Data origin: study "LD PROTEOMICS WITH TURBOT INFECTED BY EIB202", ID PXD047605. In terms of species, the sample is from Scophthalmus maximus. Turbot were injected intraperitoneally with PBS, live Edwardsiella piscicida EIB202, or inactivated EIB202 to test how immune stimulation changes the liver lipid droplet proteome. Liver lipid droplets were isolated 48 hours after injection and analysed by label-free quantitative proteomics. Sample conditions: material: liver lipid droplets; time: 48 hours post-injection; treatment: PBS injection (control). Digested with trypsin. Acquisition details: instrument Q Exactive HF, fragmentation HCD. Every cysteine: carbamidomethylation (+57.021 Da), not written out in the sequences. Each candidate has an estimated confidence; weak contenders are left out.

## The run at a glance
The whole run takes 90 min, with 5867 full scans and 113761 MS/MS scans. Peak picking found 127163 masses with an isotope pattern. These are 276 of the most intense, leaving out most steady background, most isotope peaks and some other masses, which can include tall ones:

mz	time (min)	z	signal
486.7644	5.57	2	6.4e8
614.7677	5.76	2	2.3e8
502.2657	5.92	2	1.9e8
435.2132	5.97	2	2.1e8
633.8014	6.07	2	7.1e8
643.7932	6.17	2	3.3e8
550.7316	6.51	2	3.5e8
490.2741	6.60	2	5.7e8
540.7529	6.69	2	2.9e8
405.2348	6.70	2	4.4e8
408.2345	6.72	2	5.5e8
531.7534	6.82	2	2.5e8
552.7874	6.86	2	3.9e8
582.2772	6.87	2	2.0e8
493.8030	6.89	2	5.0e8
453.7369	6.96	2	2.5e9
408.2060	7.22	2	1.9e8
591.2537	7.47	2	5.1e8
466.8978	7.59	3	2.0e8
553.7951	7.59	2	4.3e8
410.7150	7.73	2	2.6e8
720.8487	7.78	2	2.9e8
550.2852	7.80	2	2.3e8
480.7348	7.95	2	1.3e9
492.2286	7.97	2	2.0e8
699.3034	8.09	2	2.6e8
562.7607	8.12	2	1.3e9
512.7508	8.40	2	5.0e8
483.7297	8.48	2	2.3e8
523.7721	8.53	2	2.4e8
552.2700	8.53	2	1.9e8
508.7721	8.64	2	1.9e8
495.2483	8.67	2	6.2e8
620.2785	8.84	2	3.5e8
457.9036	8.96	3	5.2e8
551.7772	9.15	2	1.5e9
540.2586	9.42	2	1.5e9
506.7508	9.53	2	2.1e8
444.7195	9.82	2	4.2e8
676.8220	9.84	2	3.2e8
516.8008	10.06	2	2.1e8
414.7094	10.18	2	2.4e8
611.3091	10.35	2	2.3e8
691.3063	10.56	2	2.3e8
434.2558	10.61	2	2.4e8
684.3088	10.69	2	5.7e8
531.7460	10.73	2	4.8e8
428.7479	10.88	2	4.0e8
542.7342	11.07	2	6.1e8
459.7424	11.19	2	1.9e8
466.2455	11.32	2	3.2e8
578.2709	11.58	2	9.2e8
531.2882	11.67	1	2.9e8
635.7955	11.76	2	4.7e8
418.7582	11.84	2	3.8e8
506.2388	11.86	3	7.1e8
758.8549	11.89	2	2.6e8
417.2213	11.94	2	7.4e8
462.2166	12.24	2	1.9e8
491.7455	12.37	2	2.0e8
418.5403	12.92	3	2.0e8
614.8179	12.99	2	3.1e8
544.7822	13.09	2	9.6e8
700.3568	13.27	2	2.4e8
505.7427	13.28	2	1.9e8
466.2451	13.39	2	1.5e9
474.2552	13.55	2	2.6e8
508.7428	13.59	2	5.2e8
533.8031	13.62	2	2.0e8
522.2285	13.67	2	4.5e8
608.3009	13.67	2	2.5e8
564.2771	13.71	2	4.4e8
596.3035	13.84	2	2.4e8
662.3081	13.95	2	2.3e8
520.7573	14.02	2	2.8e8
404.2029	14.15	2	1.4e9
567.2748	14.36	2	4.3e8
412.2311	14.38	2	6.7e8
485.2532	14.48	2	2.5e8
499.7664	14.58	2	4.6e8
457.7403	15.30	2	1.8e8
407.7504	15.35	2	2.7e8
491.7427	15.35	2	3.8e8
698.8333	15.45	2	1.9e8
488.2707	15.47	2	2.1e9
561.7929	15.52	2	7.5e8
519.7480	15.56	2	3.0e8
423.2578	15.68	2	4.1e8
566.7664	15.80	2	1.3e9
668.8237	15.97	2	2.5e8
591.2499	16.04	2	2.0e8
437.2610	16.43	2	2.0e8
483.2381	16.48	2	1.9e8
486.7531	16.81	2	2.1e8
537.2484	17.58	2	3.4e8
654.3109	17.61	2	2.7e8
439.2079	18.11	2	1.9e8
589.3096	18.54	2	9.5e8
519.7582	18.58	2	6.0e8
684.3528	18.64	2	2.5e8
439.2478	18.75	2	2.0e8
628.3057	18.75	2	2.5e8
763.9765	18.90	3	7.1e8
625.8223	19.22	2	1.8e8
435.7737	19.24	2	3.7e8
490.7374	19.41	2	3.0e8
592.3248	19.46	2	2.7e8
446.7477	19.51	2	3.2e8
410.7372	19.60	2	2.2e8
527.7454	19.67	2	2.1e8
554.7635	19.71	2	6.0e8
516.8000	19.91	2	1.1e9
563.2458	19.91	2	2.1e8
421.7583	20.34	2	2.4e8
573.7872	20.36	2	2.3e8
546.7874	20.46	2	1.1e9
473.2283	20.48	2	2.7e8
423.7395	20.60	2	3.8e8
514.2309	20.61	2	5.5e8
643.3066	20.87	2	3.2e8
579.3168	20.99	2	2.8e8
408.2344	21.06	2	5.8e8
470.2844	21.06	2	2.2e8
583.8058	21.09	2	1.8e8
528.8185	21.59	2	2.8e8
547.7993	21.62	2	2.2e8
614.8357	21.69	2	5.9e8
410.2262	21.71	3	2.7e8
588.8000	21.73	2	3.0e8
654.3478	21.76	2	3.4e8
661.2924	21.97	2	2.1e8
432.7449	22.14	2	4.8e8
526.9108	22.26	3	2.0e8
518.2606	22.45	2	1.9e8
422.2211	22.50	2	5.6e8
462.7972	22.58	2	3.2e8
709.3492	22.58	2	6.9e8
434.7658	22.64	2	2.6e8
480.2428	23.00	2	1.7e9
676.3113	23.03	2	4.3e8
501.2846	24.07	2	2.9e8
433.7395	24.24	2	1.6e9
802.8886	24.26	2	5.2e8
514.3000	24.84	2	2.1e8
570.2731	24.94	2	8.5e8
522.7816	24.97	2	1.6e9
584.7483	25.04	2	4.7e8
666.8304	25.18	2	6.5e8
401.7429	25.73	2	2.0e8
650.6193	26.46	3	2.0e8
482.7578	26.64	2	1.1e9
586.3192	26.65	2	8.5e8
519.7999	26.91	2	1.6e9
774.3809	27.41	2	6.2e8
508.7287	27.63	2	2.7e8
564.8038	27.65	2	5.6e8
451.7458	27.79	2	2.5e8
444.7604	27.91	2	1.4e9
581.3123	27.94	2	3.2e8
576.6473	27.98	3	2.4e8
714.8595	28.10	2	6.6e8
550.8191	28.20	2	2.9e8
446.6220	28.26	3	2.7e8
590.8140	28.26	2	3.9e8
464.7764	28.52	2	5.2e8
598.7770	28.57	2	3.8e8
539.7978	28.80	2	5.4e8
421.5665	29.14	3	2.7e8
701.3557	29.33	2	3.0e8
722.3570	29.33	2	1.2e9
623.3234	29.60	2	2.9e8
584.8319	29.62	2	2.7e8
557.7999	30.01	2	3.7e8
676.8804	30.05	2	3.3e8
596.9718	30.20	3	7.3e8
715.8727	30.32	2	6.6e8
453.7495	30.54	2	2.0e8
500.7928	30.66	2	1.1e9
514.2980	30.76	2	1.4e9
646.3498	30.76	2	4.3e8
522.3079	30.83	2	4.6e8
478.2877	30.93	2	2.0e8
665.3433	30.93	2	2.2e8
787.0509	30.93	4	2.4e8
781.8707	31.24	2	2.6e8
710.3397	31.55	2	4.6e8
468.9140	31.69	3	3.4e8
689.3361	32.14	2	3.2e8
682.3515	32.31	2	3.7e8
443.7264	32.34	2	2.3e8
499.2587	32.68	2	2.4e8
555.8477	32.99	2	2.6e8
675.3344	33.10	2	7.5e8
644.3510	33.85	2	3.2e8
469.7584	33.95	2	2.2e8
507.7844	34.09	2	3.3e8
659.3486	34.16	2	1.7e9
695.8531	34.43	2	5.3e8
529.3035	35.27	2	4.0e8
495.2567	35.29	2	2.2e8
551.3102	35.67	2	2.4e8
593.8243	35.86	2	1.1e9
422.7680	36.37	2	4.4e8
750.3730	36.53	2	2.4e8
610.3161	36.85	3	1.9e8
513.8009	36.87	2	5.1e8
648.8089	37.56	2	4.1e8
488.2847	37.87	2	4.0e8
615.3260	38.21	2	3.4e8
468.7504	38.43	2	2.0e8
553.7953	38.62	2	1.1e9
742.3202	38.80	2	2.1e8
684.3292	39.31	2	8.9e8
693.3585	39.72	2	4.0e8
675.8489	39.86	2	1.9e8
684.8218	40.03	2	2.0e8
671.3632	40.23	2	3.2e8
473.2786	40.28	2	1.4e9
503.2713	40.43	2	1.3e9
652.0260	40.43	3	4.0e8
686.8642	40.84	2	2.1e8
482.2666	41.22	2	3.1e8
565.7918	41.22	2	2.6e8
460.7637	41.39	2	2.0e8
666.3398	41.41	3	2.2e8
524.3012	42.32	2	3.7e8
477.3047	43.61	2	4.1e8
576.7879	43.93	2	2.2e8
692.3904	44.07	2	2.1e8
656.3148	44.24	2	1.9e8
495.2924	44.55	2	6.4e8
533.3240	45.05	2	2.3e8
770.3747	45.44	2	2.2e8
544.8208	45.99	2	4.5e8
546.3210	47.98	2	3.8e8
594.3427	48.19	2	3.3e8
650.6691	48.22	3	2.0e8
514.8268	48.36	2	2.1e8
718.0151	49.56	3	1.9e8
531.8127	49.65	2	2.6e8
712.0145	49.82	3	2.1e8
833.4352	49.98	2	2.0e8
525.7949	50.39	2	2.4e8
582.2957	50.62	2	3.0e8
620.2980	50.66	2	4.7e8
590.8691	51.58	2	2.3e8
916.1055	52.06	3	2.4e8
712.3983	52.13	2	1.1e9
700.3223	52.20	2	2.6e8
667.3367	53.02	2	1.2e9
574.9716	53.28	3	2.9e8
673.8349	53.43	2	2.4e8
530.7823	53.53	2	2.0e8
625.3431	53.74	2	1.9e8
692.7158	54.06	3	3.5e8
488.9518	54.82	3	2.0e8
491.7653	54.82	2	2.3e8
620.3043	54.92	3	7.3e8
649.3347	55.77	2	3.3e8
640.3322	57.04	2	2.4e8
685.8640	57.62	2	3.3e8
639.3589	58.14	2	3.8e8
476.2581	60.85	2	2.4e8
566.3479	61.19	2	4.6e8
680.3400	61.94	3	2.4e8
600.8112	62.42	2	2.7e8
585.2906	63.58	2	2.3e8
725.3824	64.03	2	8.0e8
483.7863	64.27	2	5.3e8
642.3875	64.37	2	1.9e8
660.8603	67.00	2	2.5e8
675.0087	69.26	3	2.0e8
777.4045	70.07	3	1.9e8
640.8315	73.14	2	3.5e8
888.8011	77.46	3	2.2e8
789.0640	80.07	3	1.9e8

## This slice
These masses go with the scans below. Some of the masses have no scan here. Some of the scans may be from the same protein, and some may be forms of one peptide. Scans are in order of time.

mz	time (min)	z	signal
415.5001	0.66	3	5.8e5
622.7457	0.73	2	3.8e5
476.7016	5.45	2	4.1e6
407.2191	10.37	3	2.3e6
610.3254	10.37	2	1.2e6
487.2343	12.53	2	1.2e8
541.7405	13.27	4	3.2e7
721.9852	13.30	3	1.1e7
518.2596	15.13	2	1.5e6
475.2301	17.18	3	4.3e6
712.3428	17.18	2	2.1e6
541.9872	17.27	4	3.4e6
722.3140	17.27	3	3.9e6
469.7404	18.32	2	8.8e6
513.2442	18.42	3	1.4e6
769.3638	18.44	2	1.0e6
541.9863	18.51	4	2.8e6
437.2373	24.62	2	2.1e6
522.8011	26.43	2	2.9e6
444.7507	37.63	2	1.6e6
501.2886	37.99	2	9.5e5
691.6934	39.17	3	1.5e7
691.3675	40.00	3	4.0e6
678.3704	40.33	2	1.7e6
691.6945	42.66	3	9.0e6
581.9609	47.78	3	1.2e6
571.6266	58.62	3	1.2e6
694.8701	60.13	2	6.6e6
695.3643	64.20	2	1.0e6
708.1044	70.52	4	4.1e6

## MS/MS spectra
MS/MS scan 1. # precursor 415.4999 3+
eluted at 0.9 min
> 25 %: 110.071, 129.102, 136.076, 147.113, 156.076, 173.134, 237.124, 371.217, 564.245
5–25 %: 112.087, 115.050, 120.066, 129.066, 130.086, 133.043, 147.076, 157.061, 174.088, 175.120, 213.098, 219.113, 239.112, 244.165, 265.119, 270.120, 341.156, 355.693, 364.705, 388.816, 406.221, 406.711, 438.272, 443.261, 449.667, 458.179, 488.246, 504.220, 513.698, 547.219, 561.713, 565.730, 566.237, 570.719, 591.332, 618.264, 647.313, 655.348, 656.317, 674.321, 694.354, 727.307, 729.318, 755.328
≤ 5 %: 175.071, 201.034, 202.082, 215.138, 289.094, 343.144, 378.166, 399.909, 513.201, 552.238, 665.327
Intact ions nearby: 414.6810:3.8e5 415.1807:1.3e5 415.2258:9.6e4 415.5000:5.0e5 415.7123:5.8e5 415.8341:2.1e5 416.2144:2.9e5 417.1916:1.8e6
Peak labels: 110.07 is immonium H | 156.08 is y1 | 136.08 is immonium Y | 341.16 is y4 | 270.12 is y3 | 458.18 is y8++ | 513.70 is y9-NH3++ | 504.22 is y5 | 618.26 is y6 | 213.10 is y2 | 449.67 is y8-NH3++ | 133.04 is immonium C(cam) | 174.09 is a2 | 565.73 is y10++ | 755.33 is y7 | 378.17 is y7++ | 202.08 is b2
Match: NSQCHNYAGGH, 99%
Source protein: Pyruvate dehydrogenase E1 component subunit alpha (F2P81_008801, A0A6A4SXK4)

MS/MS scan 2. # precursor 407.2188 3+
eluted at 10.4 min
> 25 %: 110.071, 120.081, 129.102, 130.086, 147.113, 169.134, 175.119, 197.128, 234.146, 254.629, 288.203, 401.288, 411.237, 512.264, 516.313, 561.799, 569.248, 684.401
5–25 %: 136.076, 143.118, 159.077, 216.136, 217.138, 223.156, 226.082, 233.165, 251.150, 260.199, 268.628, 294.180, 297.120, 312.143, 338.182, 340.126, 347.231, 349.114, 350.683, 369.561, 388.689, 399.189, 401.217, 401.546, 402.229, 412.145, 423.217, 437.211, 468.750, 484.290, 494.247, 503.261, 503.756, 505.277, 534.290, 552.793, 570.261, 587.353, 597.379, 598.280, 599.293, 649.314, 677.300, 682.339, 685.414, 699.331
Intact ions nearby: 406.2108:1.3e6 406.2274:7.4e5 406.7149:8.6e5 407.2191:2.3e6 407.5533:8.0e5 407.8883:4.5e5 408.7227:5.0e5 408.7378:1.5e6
Peak labels: 169.13 is a2 | 147.11 is y1 | 129.10 is y1-H2O | 110.07 is immonium H | 512.26 is y9++ | 234.15 is y2 | 561.80 is y10++ | 130.09 is y1-NH3 | 411.24 is y7++ | 197.13 is b2 | 684.40 is y6 | 503.26 is y9-H2O++ | 251.15 is internal LH | 268.63 is b5++ | 484.29 is y4 | 401.22 is p-H2O+++ | 437.21 is b8++ | 552.79 is y10-H2O++ | 216.14 is y2-H2O | 399.19 is b4 | 338.18 is internal HSL | 503.76 is y9-NH3++ | 401.55 is p-NH3+++ | 312.14 is b6++ | 347.23 is y3 | 402.23 is y7-H2O++ | 597.38 is y5 | 468.75 is y8++ | 223.16 is internal LH-CO | 340.13 is internal SDH
Match: PVSDHSLHLSK, 99%
Source protein: Pyruvate dehydrogenase E1 component subunit alpha (F2P81_008801, A0A6A4SXK4)

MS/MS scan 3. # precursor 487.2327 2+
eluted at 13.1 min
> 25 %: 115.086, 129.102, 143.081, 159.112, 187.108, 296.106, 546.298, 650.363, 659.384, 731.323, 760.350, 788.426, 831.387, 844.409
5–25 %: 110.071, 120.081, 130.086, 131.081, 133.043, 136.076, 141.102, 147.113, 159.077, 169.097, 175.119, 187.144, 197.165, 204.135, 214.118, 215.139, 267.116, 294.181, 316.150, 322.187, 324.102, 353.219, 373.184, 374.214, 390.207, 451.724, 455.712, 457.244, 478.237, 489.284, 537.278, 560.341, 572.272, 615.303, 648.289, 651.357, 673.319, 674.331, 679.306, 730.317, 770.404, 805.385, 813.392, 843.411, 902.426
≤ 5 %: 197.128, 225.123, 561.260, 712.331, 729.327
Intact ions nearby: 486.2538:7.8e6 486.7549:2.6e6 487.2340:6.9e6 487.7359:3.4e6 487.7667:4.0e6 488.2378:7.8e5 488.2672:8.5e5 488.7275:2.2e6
Peak labels: 115.09 is a2 | 143.08 is b2 | 831.39 is y7 | 760.35 is y6 | 129.10 is y1-H2O | 673.32 is y5 | 294.18 is y2 | 136.08 is immonium Y | 147.11 is y1 | 457.24 is y3 | 902.43 is y8 | 214.12 is b3 | 572.27 is y4 | 120.08 is immonium F | 130.09 is y1-NH3
Match: AAASTDYFK, 99%
Source protein: Pyruvate dehydrogenase E1 component subunit alpha (F2P81_008801, A0A6A4SXK4)

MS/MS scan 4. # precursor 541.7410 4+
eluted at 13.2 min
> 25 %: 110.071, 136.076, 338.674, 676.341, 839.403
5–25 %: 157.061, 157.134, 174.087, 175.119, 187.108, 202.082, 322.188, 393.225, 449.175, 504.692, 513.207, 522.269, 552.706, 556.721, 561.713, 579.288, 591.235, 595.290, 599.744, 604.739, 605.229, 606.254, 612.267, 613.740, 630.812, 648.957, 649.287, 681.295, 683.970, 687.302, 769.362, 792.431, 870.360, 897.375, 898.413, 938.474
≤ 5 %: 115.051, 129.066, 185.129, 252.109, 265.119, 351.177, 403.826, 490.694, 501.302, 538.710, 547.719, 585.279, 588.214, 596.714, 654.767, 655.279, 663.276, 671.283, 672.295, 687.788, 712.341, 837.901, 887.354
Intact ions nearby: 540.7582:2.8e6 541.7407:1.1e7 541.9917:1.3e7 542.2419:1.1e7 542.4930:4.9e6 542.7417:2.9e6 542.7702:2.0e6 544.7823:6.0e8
Peak labels: 676.34 is y6 | 839.40 is y7 | 136.08 is immonium Y | 338.67 is y6++ | 110.07 is immonium H | 579.29 is y5 | 938.47 is y8 | 613.74 is b11++ | 630.81 is y12++ | 174.09 is a2 | 605.23 is b11-NH3++ | 393.23 is y3 | 683.97 is y18+++ | 595.29 is y11++ | 175.12 is y1 | 202.08 is b2 | 522.27 is y4 | 604.74 is b11-H2O++ | 769.36 is y14++ | 322.19 is y2 | 115.05 is internal GG | 252.11 is internal HN | 712.34 is y13++ | 663.28 is b12++ | 129.07 is internal AG | 654.77 is b12-NH3++ | 351.18 is internal GGHV
Match: NSQCHNYAGGHVYPGEAFR, 99%
Source protein: Pyruvate dehydrogenase E1 component subunit alpha (F2P81_008801, A0A6A4SXK4)

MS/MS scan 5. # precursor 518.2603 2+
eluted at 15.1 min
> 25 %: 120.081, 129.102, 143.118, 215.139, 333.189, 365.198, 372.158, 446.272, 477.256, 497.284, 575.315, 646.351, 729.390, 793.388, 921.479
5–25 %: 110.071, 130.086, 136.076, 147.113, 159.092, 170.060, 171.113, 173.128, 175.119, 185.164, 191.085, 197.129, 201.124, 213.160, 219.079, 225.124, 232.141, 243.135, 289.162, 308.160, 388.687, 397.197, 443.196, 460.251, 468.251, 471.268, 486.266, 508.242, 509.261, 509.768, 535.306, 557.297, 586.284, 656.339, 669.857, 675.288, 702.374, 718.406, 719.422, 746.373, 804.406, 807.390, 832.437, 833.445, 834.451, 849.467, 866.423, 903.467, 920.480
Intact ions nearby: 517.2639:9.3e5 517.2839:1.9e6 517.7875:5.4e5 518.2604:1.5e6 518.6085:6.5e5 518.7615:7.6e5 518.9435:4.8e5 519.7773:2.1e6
Peak labels: 646.35 is y6 | 372.16 is b3-H2O | 446.27 is y4 | 215.14 is a2 | 575.32 is y5 | 793.39 is y7 | 729.39 is y7-CH4SO | 333.19 is y3 | 365.20 is y7-CH4SO++ | 175.12 is y1 | 397.20 is y7++ | 443.20 is b4-H2O | 232.14 is y2 | 219.08 is internal M(ox)A | 191.09 is internal M(ox)A-CO | 243.14 is b2 | 225.12 is b2-H2O | 388.69 is y7-NH3++ | 509.26 is p-H2O++
Match: EIM(ox)AELTGR, 99%
Source protein: Pyruvate dehydrogenase E1 component subunit alpha (F2P81_008801, A0A6A4SXK4)

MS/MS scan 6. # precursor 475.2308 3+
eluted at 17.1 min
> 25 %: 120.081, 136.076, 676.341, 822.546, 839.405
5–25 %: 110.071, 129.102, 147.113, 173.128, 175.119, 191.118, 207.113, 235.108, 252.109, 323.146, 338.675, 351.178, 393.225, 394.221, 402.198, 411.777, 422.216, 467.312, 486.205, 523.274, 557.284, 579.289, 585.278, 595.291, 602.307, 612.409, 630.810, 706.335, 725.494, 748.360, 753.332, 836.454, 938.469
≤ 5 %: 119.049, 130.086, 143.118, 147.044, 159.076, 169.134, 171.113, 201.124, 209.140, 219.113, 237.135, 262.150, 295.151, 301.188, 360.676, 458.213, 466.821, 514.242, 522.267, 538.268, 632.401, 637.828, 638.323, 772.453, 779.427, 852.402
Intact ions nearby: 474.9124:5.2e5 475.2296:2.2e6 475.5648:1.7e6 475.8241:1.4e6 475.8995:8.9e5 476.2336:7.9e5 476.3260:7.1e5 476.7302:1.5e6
Compared with scan 4, the neutral mass is about 740.26 Da lighter. Shared peaks include that scan's y4, y5, y6, y6++, y7, y8, y11++ and y12++.
Peak labels: 136.08 is immonium Y | 676.34 is y6 | 839.41 is y7 | 120.08 is immonium F | 207.11 is a2 | 585.28 is b6 | 630.81 is y12++ | 579.29 is y5 | 338.68 is y6++ | 252.11 is internal GGH | 938.47 is y8 | 110.07 is immonium H | 191.12 is internal AF-CO | 486.21 is b5 | 323.15 is internal AGGH | 595.29 is y11++ | 351.18 is internal GGHV | 557.28 is a6 | 235.11 is b2 | 175.12 is y1 | 393.23 is y3 | 219.11 is internal AF | 458.21 is a5 | 538.27 is y9++ | 237.14 is internal HV | 522.27 is y4 | 209.14 is internal HV-CO
Match: YAGGHVYPGEAFR, 99%
Source protein: Pyruvate dehydrogenase E1 component subunit alpha (F2P81_008801, A0A6A4SXK4)

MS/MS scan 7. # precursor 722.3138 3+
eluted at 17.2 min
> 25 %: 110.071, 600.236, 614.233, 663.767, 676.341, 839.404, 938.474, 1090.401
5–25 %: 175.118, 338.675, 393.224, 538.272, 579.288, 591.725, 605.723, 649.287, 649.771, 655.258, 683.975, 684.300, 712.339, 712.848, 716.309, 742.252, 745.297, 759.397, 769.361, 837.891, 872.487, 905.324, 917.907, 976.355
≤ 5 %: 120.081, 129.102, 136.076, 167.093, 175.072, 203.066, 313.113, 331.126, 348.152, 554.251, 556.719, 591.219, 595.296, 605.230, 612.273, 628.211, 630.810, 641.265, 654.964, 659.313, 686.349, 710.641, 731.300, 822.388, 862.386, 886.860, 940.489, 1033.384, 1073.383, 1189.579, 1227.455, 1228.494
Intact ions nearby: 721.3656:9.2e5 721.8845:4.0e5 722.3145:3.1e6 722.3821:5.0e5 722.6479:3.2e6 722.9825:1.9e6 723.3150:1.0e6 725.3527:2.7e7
Against scan 4, this peptide measures about 0.98 Da heavier. The peaks in common include that scan's y6++, y7, y8, y11++, y12++, y13++, y14++ and y18+++. Moved by the same mass, divided by the ion's charge: that scan's b2 to 203.07, b11++ to 614.23, b12++ to 663.77.
Peak labels: 676.34 is y6 | 839.40 is y7 | 614.23 is b11++ | 110.07 is immonium H | 938.47 is y8 | 663.77 is b12++ | 1090.40 is b10 | 837.89 is y15++ | 745.30 is b13++ | 716.31 is p-H2O+++ | 769.36 is y14++ | 917.91 is y16++ | 683.98 is y18+++ | 175.12 is y1 | 338.68 is y6++ | 393.22 is y3 | 605.72 is b11-NH3++ | 579.29 is y5 | 538.27 is y9++ | 976.36 is b8 | 742.25 is b6 | 905.32 is b7 | 712.34 is y13++ | 655.26 is b12-NH3++ | 313.11 is b3-H2O | 595.30 is y11++ | 630.81 is y12++ | 136.08 is immonium Y | 659.31 is y6-NH3 | 628.21 is b5 | 1227.46 is b11 | 1189.58 is y11 | 605.23 is b11-H2O++ | 175.07 is a2 | 348.15 is internal EAF | 1073.38 is b10-NH3 | 1033.38 is b9 | 822.39 is y7-NH3 | 120.08 is immonium F | 203.07 is b2 | 331.13 is b3 | 612.27 is y16+++ | 886.86 is b16++ | 654.96 is y17+++
Match: N(deam)SQCHNYAGGHVYPGEAFR, 99%
Source protein: Pyruvate dehydrogenase E1 component subunit alpha (F2P81_008801, A0A6A4SXK4)

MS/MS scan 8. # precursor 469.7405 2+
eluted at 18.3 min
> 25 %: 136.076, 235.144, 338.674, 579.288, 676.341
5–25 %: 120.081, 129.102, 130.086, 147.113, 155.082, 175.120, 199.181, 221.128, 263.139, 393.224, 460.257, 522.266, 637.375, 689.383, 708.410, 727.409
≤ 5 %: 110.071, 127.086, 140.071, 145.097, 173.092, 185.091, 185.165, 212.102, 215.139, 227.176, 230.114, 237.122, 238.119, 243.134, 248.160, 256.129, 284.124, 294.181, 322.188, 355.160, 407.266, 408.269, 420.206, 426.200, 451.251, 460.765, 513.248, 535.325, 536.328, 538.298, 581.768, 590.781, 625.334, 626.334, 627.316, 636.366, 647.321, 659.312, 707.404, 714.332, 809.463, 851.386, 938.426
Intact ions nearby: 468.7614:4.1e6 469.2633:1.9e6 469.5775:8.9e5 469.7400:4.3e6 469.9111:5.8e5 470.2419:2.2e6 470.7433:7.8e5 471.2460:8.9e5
Compared with scan 6, the neutral mass is about 485.20 Da lighter. The peaks in common include scan 6's y1, y3, y4, y5, y6 and y6++.
Peak labels: 676.34 is y6 | 338.67 is y6++ | 136.08 is immonium Y | 235.14 is a2 | 579.29 is y5 | 120.08 is immonium F | 263.14 is b2 | 522.27 is y4 | 175.12 is y1 | 393.22 is y3 | 155.08 is internal PG | 420.21 is y7++ | 284.12 is internal PGE | 659.31 is y6-NH3 | 322.19 is y2 | 355.16 is internal PGEA | 127.09 is internal PG-CO
Match: VYPGEAFR, 99%
Source protein: Pyruvate dehydrogenase E1 component subunit alpha (F2P81_008801, A0A6A4SXK4)

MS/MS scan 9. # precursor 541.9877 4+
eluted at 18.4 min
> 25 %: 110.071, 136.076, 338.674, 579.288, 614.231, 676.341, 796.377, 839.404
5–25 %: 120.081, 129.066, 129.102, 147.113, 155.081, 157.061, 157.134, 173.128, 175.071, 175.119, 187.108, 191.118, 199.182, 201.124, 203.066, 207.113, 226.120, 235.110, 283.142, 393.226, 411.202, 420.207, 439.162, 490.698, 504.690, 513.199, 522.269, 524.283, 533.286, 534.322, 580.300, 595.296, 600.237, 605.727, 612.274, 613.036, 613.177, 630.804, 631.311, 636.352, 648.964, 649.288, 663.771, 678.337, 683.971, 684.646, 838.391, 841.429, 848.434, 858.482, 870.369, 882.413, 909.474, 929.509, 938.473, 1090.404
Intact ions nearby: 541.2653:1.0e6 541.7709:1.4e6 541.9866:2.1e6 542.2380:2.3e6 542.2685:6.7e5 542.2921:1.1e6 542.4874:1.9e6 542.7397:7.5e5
The same neutral mass as scan 7, in a different charge state. Recurring here: scan 7's y6, y6++, y7, y8, y11++, y12++, y16+++ and y18+++.
Peak labels: 676.34 is y6 | 136.08 is immonium Y | 839.40 is y7 | 110.07 is immonium H | 338.67 is y6++ | 614.23 is b11++ | 579.29 is y5 | 175.07 is a2 | 120.08 is immonium F | 683.97 is y18+++ | 207.11 is internal YA-CO | 155.08 is internal PG | 393.23 is y3 | 938.47 is y8 | 175.12 is y1 | 129.07 is internal AG | 235.11 is internal YA | 203.07 is b2 | 631.31 is y12++ 13C | 630.80 is y12++ | 595.30 is y11++ | 612.27 is y16+++ | 1090.40 is b10 | 663.77 is b12++ | 605.73 is b11-NH3++ | 420.21 is y7++ | 522.27 is y4 | 411.20 is y7-H2O++
Match: N(deam)SQCHNYAGGHVYPGEAFR, 80%; or NSQCHN(deam)YAGGHVYPGEAFR, 15%
The fragments leave the site open.
Source protein: Pyruvate dehydrogenase E1 component subunit alpha (F2P81_008801, A0A6A4SXK4)

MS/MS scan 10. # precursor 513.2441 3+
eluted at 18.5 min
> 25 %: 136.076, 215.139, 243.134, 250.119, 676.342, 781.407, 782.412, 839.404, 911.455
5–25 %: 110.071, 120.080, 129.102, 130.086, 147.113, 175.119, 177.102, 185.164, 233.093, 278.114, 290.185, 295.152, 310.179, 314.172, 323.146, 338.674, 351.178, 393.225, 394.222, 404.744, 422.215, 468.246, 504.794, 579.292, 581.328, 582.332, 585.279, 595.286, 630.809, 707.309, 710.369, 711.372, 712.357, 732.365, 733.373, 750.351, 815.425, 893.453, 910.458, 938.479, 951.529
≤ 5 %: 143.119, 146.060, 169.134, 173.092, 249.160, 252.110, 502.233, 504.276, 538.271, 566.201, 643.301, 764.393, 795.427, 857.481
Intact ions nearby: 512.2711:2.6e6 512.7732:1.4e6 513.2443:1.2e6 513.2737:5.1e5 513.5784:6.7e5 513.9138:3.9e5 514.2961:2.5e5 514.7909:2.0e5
Relative to scan 6, the neutral mass is about 114.04 Da heavier. Shared peaks include that scan's y3, y5, y6, y6++, y7, y8, y9++ and y12++.
Peak labels: 676.34 is y6 | 136.08 is immonium Y | 250.12 is a2 | 839.40 is y7 | 630.81 is y12++ | 338.67 is y6++ | 110.07 is immonium H | 938.48 is y8 | 175.12 is y1 | 323.15 is internal AGGH | 579.29 is y5 | 120.08 is immonium F | 393.23 is y3 | 278.11 is b2 | 351.18 is internal GGHV | 538.27 is y9++ | 252.11 is internal GGH | 502.23 is internal PGEAF
Match: NYAGGHVYPGEAFR, 99%
Source protein: Pyruvate dehydrogenase E1 component subunit alpha (F2P81_008801, A0A6A4SXK4)

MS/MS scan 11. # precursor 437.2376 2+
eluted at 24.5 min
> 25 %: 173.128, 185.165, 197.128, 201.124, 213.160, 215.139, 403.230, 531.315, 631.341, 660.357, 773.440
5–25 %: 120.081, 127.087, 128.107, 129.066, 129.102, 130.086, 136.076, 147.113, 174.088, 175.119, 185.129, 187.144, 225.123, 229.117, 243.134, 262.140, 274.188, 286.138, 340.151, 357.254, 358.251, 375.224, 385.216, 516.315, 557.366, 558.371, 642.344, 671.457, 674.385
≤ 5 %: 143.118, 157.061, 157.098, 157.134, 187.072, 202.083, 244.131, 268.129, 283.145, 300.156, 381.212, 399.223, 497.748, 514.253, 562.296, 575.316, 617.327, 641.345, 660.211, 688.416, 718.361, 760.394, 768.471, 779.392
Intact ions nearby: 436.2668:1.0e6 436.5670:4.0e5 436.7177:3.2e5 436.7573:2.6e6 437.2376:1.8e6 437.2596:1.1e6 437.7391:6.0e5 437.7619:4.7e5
Peak labels: 631.34 is y5 | 403.23 is y3 | 215.14 is a2 | 274.19 is y2 | 175.12 is y1 | 516.32 is y4 | 243.13 is b2 | 225.12 is b2-H2O | 385.22 is y3-H2O | 340.15 is b3-H2O
Match: EIDIEVR, 85%
Source protein: Pyruvate dehydrogenase E1 component subunit alpha (F2P81_008801, A0A6A4SXK4)
Apparently also in the isolation window: VLEGVLDK, charge 2, m/z 436.76; its peaks: 147.11 is y1 | 213.16 is b2 | 262.14 is y2 | 375.22 is y3 | 399.22 is b4 | 531.32 is y5 | 660.36 is y6 | 773.44 is y7

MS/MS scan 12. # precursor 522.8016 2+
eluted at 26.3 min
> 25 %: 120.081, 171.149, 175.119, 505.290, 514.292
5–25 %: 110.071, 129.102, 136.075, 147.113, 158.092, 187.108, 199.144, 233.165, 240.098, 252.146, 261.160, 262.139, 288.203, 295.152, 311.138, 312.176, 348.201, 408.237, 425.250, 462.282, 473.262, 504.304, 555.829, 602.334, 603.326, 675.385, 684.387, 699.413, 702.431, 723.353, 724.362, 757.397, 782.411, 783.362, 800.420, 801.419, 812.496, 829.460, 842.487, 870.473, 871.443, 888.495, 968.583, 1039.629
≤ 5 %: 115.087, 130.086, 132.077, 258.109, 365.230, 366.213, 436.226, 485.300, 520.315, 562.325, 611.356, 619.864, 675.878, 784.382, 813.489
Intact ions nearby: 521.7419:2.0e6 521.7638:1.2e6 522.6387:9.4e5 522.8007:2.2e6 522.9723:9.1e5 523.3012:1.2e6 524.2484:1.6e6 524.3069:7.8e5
Peak labels: 175.12 is y1 | 120.08 is immonium F | 514.29 is p-NH3++ | 603.33 is b5 | 425.25 is y4-NH3 | 888.50 is y8 | 870.47 is b8 | 158.09 is y1-NH3 | 288.20 is y2 | 757.40 is b7 | 842.49 is a8 | 702.43 is y6
Match: RGEFIPGLR, 99%
Source protein: Pyruvate dehydrogenase E1 component subunit alpha (F2P81_008801, A0A6A4SXK4)
Apparently also in the isolation window: VVEQAAGVLGKPELR, charge 3, m/z 522.64; its peaks: 199.14 is b2 | 699.41 is y6 | 812.50 is y7 | 968.58 is y9 | 1039.63 is y10

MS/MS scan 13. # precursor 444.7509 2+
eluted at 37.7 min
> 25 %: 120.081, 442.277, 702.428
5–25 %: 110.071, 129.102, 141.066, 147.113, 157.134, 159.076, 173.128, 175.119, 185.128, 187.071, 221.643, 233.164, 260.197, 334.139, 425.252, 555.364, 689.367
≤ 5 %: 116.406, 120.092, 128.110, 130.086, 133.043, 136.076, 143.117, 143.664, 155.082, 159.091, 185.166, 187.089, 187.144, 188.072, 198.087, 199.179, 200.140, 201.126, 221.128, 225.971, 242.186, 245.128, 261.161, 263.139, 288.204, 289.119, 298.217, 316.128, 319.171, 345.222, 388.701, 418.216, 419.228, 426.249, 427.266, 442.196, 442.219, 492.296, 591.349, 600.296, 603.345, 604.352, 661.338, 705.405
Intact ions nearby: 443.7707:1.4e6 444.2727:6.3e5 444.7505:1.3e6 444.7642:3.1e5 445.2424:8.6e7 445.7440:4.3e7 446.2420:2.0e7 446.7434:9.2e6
Relative to scan 12, this peptide measures about 156.10 Da lighter. Shared peaks include that scan's y1, y2 and y6.
Peak labels: 442.28 is y4 | 120.08 is immonium F | 702.43 is y6 | 187.07 is b2 | 334.14 is b3 | 159.08 is a2 | 233.16 is internal FI-CO | 175.12 is y1 | 555.36 is y5 | 221.64 is y4++ | 425.25 is y4-NH3 | 288.20 is y2 | 345.22 is y3 | 261.16 is internal FI | 155.08 is internal PG | 316.13 is b3-H2O
Match: GEFIPGLR, 99%
Source protein: Pyruvate dehydrogenase E1 component subunit alpha (F2P81_008801, A0A6A4SXK4)

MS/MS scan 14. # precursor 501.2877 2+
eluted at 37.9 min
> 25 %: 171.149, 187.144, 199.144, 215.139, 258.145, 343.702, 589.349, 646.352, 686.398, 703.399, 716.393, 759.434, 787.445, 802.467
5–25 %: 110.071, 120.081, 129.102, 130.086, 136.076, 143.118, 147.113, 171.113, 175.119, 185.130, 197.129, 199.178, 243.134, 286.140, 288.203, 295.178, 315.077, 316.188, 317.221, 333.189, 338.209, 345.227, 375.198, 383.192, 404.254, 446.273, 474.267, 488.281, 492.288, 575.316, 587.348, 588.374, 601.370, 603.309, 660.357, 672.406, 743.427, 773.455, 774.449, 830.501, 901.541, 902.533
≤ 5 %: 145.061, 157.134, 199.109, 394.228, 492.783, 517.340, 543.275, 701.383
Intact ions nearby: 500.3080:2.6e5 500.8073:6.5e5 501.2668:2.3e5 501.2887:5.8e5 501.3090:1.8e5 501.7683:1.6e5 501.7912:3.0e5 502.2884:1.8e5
Peak labels: 215.14 is a2 | 759.43 is y7 | 646.35 is y6 | 575.32 is y5 | 175.12 is y1 | 243.13 is b2 | 446.27 is y4 | 338.21 is b3-H2O | 333.19 is y3
Match: EILAELTGR, 90%
Source protein: a variant or close relative of Pyruvate dehydrogenase E1 component subunit alpha (F2P81_008801, A0A6A4SXK4)
Apparently also in the isolation window: VVVDALSGLK, charge 2, m/z 500.81; its peaks: 147.11 is y1 | 199.14 is b2 | 317.22 is y3 | 404.25 is y4 | 588.37 is y6 | 703.40 is y7 | 802.47 is y8 | 901.54 is y9

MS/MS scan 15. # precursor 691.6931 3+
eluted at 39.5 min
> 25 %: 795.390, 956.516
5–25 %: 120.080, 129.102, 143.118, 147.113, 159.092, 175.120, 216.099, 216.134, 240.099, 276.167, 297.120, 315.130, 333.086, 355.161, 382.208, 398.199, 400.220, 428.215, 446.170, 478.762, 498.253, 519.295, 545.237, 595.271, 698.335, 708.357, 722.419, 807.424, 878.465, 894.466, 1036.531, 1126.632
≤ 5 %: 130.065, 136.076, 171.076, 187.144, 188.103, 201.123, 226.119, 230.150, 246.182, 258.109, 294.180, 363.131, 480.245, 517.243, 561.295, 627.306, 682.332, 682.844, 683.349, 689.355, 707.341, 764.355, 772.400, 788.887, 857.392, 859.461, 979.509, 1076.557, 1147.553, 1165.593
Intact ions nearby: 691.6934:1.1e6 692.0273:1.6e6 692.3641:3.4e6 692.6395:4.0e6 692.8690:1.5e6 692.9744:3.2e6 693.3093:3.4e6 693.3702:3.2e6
Peak labels: 129.10 is y1-H2O | 595.27 is y5 | 708.36 is y6 | 159.09 is immonium W | 1036.53 is y10 | 807.42 is y7 | 722.42 is b7 | 878.47 is y8 | 147.11 is y1 | 120.08 is immonium F | 480.25 is y4 | 201.12 is b2 | 979.51 is y9 | 1076.56 is b10-H2O | 1147.55 is y11-H2O | 294.18 is y2 | 788.89 is y14++
Match: ISKPAPQWEGTAVIN(deam)GEFK, 99%
Source protein: Pyruvate dehydrogenase E1 component subunit alpha (F2P81_008801, A0A6A4SXK4)

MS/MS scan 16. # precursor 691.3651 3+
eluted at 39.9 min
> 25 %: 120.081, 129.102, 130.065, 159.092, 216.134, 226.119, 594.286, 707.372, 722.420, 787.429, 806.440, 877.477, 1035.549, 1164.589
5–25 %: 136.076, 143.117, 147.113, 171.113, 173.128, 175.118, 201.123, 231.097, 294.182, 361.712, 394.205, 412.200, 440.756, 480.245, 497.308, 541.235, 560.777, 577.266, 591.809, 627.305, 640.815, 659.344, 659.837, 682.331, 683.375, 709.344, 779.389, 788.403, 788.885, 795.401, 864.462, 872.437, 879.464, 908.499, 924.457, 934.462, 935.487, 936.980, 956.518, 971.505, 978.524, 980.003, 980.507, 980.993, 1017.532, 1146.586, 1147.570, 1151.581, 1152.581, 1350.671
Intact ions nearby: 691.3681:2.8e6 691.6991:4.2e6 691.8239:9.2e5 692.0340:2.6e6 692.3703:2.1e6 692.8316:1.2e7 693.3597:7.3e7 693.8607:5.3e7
Against scan 15, this peptide measures about 0.98 Da lighter. Shared peaks include scan 15's b2, b7, y1, y2 and y4. Moved by the same mass: scan 15's y5 to 594.29, y6 to 707.37, y7 to 806.44, y8 to 877.48, y9 to 978.52.
Peak labels: 129.10 is y1-H2O | 1035.55 is y10 | 159.09 is immonium W | 707.37 is y6 | 806.44 is y7 | 722.42 is b7 | 594.29 is y5 | 877.48 is y8 | 120.08 is immonium F | 216.13 is internal SK | 226.12 is internal PQ | 1164.59 is y11 | 980.51 is y18++ 13C | 978.52 is y9 | 147.11 is y1 | 294.18 is y2 | 201.12 is b2 | 1017.53 is y10-H2O | 173.13 is a2 | 1147.57 is y11-NH3 | 480.25 is y4 | 980.00 is y18++ | 908.50 is b8 | 1146.59 is y11-H2O | 1350.67 is y12 | 497.31 is b5 | 779.39 is y14-H2O++ | 394.21 is internal PAPQ | 171.11 is internal AV | 361.71 is b7++ | 577.27 is y5-NH3 | 872.44 is y16++ | 412.20 is internal PQW | 143.12 is internal AV-CO
Match: ISKPAPQWEGTAVINGEFK, 99%
Source protein: Pyruvate dehydrogenase E1 component subunit alpha (F2P81_008801, A0A6A4SXK4)

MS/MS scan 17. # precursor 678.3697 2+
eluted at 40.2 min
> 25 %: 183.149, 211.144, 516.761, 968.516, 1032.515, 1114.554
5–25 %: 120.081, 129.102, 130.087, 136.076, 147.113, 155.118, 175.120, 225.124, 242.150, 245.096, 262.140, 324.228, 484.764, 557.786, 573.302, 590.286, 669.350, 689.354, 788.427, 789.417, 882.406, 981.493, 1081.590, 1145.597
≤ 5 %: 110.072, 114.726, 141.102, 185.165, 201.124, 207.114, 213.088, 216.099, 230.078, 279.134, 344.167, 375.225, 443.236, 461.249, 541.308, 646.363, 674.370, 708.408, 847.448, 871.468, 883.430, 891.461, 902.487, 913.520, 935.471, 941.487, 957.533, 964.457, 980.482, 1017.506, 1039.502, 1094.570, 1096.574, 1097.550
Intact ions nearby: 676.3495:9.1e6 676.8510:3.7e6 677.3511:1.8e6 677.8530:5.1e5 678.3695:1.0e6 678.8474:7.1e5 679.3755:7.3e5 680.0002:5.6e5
Peak labels: 211.14 is b2 | 1032.52 is y9 | 968.52 is y9-CH4SO | 516.76 is y9++ | 183.15 is a2 | 324.23 is b3 | 788.43 is y7 | 689.35 is y6 | 484.76 is y9-CH4SO++ | 573.30 is y10++ | 245.10 is internal PM(ox) | 1145.60 is y10 | 590.29 is y5 | 175.12 is y1 | 935.47 is y8 | 344.17 is internal PM(ox)V | 871.47 is y8-CH4SO | 461.25 is y4 | 541.31 is y10-CH4SO++ | 443.24 is y4-H2O
Match: PLIPM(ox)VVEQTGR, 99%
Source protein: ATP-dependent Clp protease proteolytic subunit (F2P81_025562, A0A6A4RJX2)

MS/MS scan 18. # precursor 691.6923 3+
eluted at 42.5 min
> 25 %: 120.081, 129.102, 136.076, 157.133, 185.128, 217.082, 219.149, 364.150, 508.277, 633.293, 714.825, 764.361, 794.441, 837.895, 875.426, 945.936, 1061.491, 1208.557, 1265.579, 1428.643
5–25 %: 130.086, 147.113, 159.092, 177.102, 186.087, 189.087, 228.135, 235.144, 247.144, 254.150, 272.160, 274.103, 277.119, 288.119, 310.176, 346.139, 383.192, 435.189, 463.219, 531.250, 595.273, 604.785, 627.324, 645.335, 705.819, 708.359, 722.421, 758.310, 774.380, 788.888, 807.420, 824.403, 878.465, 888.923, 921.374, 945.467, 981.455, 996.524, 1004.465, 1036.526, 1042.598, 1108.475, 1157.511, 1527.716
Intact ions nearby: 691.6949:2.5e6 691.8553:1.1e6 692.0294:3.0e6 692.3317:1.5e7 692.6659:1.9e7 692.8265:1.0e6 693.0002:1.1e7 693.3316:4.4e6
The same precursor as scan 15, but 3 min later. Recurring here: scan 15's b7, y1, y5, y6, y7, y8, y10 and y14++.
Peak labels: 120.08 is immonium F | 129.10 is y1-H2O | 463.22 is y4-NH3 | 147.11 is y1 | 824.40 is y15++ | 1036.53 is y10 | 708.36 is y6 | 159.09 is immonium W | 807.42 is y7 | 722.42 is b7 | 595.27 is y5 | 878.47 is y8 | 130.09 is y1-NH3 | 788.89 is y14++
Match: ISKPAPQWEGTAVIN(deam)GEFK, 80%
Source protein: Pyruvate dehydrogenase E1 component subunit alpha (F2P81_008801, A0A6A4SXK4), if the peptide is right

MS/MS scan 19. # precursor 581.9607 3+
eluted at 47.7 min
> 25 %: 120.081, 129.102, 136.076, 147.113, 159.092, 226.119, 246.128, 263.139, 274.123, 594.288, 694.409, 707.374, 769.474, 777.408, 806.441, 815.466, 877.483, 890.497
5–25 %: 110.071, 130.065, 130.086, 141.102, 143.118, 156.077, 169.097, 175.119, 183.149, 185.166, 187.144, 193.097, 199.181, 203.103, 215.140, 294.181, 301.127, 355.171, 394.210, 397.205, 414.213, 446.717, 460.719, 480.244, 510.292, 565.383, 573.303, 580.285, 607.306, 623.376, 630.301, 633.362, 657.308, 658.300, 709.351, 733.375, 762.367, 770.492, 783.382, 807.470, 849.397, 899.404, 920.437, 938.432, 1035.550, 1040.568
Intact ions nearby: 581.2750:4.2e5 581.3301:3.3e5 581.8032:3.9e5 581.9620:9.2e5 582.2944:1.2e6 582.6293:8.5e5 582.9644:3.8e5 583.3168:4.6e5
Relative to scan 16, this peptide measures about 328.21 Da lighter. The peaks in common include that scan's y1, y2, y4, y5, y6, y7, y8 and y10. Shifted by that mass: scan 16's b5 to 169.10 (b2 here), b7 to 394.21 (b4 here), b8 to 580.29 (b5 here).
Peak labels: 120.08 is immonium F | 707.37 is y6 | 806.44 is y7 | 594.29 is y5 | 129.10 is y1-H2O | 147.11 is y1 | 159.09 is immonium W | 877.48 is y8 | 294.18 is y2 | 938.43 is b9 | 394.21 is b4 | 141.10 is a2 | 580.29 is b5 | 480.24 is y4 | 849.40 is b8-H2O | 169.10 is b2 | 1035.55 is y10 | 920.44 is b9-H2O | 130.09 is y1-NH3
Match: PAPQWEGTAVINGEFK, 99%
Source protein: Pyruvate dehydrogenase E1 component subunit alpha (F2P81_008801, A0A6A4SXK4)

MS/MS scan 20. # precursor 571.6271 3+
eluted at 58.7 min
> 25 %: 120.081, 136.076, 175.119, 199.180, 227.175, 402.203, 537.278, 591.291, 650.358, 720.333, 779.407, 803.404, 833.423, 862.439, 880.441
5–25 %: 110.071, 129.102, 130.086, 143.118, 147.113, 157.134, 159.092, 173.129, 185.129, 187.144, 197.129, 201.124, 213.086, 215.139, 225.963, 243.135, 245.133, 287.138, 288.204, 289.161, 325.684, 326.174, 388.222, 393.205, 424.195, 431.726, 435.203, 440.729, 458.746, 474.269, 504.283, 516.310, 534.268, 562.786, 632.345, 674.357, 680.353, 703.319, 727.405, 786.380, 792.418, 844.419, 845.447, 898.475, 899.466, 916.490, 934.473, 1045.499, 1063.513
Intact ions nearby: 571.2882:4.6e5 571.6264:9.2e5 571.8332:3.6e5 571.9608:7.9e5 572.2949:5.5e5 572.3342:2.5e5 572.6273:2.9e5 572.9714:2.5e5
Peak labels: 720.33 is y6 | 591.29 is y5 | 537.28 is b5 | 227.18 is internal LL | 199.18 is internal LL-CO | 779.41 is b7 | 862.44 is b8-H2O | 650.36 is b6 | 175.12 is y1 | 833.42 is y7 | 880.44 is b8 | 187.14 is internal TI-CO | 110.07 is immonium H | 934.47 is y8 | 435.20 is y3 | 215.14 is internal TI | 1063.51 is y9 | 424.20 is b4 | 431.73 is b8-H2O++ | 440.73 is b8++ | 243.14 is internal LE | 325.68 is b6++ | 1045.50 is y9-H2O | 632.35 is b6-H2O | 534.27 is y4 | 703.32 is y6-NH3 | 197.13 is internal TI-H2O | 287.14 is y2-NH3
Match: HTGQLLETIEGVMER, 99%
Source protein: ATP-dependent Clp protease proteolytic subunit (F2P81_025562, A0A6A4RJX2)

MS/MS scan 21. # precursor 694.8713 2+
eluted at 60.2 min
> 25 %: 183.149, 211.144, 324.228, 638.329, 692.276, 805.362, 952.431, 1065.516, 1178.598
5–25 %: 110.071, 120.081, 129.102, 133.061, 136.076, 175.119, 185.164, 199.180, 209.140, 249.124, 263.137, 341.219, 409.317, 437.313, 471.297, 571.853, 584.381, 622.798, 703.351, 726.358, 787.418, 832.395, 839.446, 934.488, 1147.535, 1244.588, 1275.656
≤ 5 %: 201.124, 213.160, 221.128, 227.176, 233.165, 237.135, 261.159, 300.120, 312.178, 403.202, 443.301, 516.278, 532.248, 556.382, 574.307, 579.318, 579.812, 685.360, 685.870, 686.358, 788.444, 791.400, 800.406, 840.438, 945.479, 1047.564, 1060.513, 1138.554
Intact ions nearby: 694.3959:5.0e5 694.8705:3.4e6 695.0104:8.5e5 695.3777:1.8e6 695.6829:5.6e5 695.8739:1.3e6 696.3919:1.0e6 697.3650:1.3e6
Peak labels: 952.43 is y7 | 211.14 is b2 | 1065.52 is y8 | 324.23 is b3 | 805.36 is y6 | 692.28 is y5 | 1178.60 is y9 | 183.15 is a2 | 638.33 is y10++ | 409.32 is a4 | 120.08 is immonium F | 437.31 is b4 | 175.12 is y1 | 471.30 is internal PLIF | 584.38 is b5 | 1275.66 is y10 | 199.18 is internal LI-CO | 556.38 is a5 | 532.25 is y4 | 261.16 is internal IF | 685.87 is p-H2O++ | 686.36 is p-NH3++ | 227.18 is internal LI | 233.17 is internal IF-CO | 403.20 is y3
Match: LPLIFICENNR, 99%
Source protein: Pyruvate dehydrogenase E1 component subunit alpha (F2P81_008801, A0A6A4SXK4)
Apparently also in the isolation window: HVINFDLPSDIEEYVHR, charge 3, m/z 695.01; its peaks: 237.14 is b2 | 312.18 is y2 | 574.31 is y4 | 703.35 is y5 | 726.36 is b6 | 832.40 is y6 | 839.45 is b7 | 945.48 is y7 | 1060.51 is y8 | 1138.55 is b10 | 1147.54 is y9 | 1244.59 is y10

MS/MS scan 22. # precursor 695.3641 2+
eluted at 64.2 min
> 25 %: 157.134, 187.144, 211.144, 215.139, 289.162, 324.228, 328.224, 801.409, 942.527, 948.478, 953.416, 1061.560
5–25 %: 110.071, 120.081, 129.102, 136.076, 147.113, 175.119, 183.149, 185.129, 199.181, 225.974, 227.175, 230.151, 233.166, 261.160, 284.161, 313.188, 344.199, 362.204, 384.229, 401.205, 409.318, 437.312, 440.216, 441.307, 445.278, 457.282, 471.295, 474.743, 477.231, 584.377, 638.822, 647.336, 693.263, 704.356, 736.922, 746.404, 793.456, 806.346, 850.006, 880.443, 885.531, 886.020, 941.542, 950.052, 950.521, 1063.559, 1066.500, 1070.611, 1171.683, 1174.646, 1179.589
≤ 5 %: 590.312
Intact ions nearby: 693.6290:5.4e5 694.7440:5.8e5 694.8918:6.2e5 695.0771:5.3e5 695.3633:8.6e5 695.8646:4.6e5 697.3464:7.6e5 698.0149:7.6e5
Relative to scan 21, this peptide measures about 0.99 Da heavier. The peaks in common include scan 21's b2, b3, b4, b5 and y1. Moved by the same mass: scan 21's y5 to 693.26, y6 to 806.35, y7 to 953.42, y8 to 1066.50, y9 to 1179.59.
Peak labels: 289.16 is y2 | 953.42 is y7 | 211.14 is b2 | 324.23 is b3 | 1066.50 is y8 | 120.08 is immonium F | 183.15 is a2 | 638.82 is y10++ | 1179.59 is y9 | 806.35 is y6 | 693.26 is y5 | 409.32 is a4 | 175.12 is y1 | 471.30 is internal PLIF | 437.31 is b4 | 584.38 is b5
Match: LPLIFICEN(deam)NR, 98%
Source protein: Pyruvate dehydrogenase E1 component subunit alpha (F2P81_008801, A0A6A4SXK4)

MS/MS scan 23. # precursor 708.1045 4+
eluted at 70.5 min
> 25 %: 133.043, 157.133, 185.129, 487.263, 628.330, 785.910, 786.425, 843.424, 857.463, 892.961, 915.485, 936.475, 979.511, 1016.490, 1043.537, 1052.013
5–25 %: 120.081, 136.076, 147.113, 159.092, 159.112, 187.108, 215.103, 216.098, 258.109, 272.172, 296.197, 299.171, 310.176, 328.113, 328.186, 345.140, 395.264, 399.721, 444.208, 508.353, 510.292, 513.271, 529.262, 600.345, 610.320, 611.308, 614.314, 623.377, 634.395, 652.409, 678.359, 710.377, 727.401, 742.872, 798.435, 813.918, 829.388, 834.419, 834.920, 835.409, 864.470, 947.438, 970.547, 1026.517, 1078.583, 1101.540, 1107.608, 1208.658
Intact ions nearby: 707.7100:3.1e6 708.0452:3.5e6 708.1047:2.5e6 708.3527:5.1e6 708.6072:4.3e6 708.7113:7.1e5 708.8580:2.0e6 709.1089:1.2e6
Peak labels: 843.42 is y14++ | 786.43 is y6 | 157.13 is a2 | 936.48 is y16++ | 785.91 is y13++ | 857.46 is y7 | 1016.49 is y17++ | 1052.01 is y18++ | 133.04 is immonium C(cam) | 892.96 is y15++ | 487.26 is y4 | 185.13 is b2 | 628.33 is b6 | 600.35 is y5 | 216.10 is internal NT | 727.40 is b7 | 970.55 is y8 | 1107.61 is y9 | 444.21 is internal NTEV | 529.26 is b5 | 834.92 is y14-H2O++ 13C | 678.36 is y11++ | 1101.54 is y19++ | 120.08 is immonium F | 834.42 is y14-H2O++ | 215.10 is internal VD | 159.09 is immonium W | 187.11 is internal SV | 328.19 is internal EVV | 610.32 is b6-H2O | 798.44 is b8 | 1208.66 is y10 | 159.11 is internal SV-CO | 272.17 is y2 | 299.17 is b3 | 345.14 is internal NTE | 611.31 is b6-NH3 | 710.38 is b7-NH3
Match: AINTEVVACSVDSQFTHLAWINTPR, 99%
Source protein: Pyruvate dehydrogenase E1 component subunit alpha (F2P81_008801, A0A6A4SXK4)
Apparently also in the isolation window: VPVVLGSPDDVQEYISIYK, charge 3, m/z 707.71; its peaks: 147.11 is y1 | 296.20 is b3 | 310.18 is y2 | 395.26 is b4 | 508.35 is b5 | 510.29 is y4 | 623.38 is y5 | 915.49 is y7 | 979.51 is b10 | 1043.54 is y8 | 1078.58 is b11

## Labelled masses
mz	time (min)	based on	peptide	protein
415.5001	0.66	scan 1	NSQCHNYAGGH	Pyruvate dehydrogenase E1 component subunit alpha (A0A6A4SXK4)
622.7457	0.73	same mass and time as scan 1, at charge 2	NSQCHNYAGGH	Pyruvate dehydrogenase E1 component subunit alpha (A0A6A4SXK4)
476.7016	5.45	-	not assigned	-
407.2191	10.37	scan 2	PVSDHSLHLSK	Pyruvate dehydrogenase E1 component subunit alpha (A0A6A4SXK4)
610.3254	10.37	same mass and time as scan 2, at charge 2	PVSDHSLHLSK	Pyruvate dehydrogenase E1 component subunit alpha (A0A6A4SXK4)
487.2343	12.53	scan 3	AAASTDYFK	Pyruvate dehydrogenase E1 component subunit alpha (A0A6A4SXK4)
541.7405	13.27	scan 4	NSQCHNYAGGHVYPGEAFR	Pyruvate dehydrogenase E1 component subunit alpha (A0A6A4SXK4)
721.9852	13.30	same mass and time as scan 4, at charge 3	NSQCHNYAGGHVYPGEAFR	Pyruvate dehydrogenase E1 component subunit alpha (A0A6A4SXK4)
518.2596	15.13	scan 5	EIM(ox)AELTGR	Pyruvate dehydrogenase E1 component subunit alpha (A0A6A4SXK4)
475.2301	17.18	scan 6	YAGGHVYPGEAFR	Pyruvate dehydrogenase E1 component subunit alpha (A0A6A4SXK4)
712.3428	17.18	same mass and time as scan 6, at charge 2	YAGGHVYPGEAFR	Pyruvate dehydrogenase E1 component subunit alpha (A0A6A4SXK4)
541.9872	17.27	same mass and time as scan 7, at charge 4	N(deam)SQCHNYAGGHVYPGEAFR	Pyruvate dehydrogenase E1 component subunit alpha (A0A6A4SXK4)
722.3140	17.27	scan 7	N(deam)SQCHNYAGGHVYPGEAFR	Pyruvate dehydrogenase E1 component subunit alpha (A0A6A4SXK4)
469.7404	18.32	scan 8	VYPGEAFR	Pyruvate dehydrogenase E1 component subunit alpha (A0A6A4SXK4)
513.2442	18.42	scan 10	NYAGGHVYPGEAFR	Pyruvate dehydrogenase E1 component subunit alpha (A0A6A4SXK4)
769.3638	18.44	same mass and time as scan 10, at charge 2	NYAGGHVYPGEAFR	Pyruvate dehydrogenase E1 component subunit alpha (A0A6A4SXK4)
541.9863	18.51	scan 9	N(deam)SQCHNYAGGHVYPGEAFR (site uncertain)	Pyruvate dehydrogenase E1 component subunit alpha (A0A6A4SXK4)
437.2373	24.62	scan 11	EIDIEVR	Pyruvate dehydrogenase E1 component subunit alpha (A0A6A4SXK4)
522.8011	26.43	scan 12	RGEFIPGLR	Pyruvate dehydrogenase E1 component subunit alpha (A0A6A4SXK4)
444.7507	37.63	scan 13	GEFIPGLR	Pyruvate dehydrogenase E1 component subunit alpha (A0A6A4SXK4)
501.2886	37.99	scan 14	EILAELTGR	a variant or close relative of Pyruvate dehydrogenase E1 component subunit alpha (A0A6A4SXK4)
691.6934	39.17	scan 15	ISKPAPQWEGTAVIN(deam)GEFK	Pyruvate dehydrogenase E1 component subunit alpha (A0A6A4SXK4)
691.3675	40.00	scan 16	ISKPAPQWEGTAVINGEFK	Pyruvate dehydrogenase E1 component subunit alpha (A0A6A4SXK4)
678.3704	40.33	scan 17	PLIPM(ox)VVEQTGR	ATP-dependent Clp protease proteolytic subunit (A0A6A4RJX2)
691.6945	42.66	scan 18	ISKPAPQWEGTAVIN(deam)GEFK (uncertain)	Pyruvate dehydrogenase E1 component subunit alpha (A0A6A4SXK4), if the peptide is right
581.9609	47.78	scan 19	PAPQWEGTAVINGEFK	Pyruvate dehydrogenase E1 component subunit alpha (A0A6A4SXK4)
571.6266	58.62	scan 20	HTGQLLETIEGVMER	ATP-dependent Clp protease proteolytic subunit (A0A6A4RJX2)
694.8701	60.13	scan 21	LPLIFICENNR	Pyruvate dehydrogenase E1 component subunit alpha (A0A6A4SXK4)
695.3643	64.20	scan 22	LPLIFICEN(deam)NR	Pyruvate dehydrogenase E1 component subunit alpha (A0A6A4SXK4)
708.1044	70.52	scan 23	AINTEVVACSVDSQFTHLAWINTPR	Pyruvate dehydrogenase E1 component subunit alpha (A0A6A4SXK4)

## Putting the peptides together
- Scans 1, 2, 3, 4, 5, 6, 7, 8, 9, 10, 11, 12, 13, 14, 15, 16, 19, 21, 22 and 23: 16 peptides of Pyruvate dehydrogenase E1 component subunit alpha (F2P81_008801, A0A6A4SXK4) or of its close relatives. Scan 18 may belong here too.
- Scans 17 and 20: 2 peptides of ATP-dependent Clp protease proteolytic subunit (F2P81_025562, A0A6A4RJX2). These scans cover residues 40-51 and 195-209 of its 285 residues.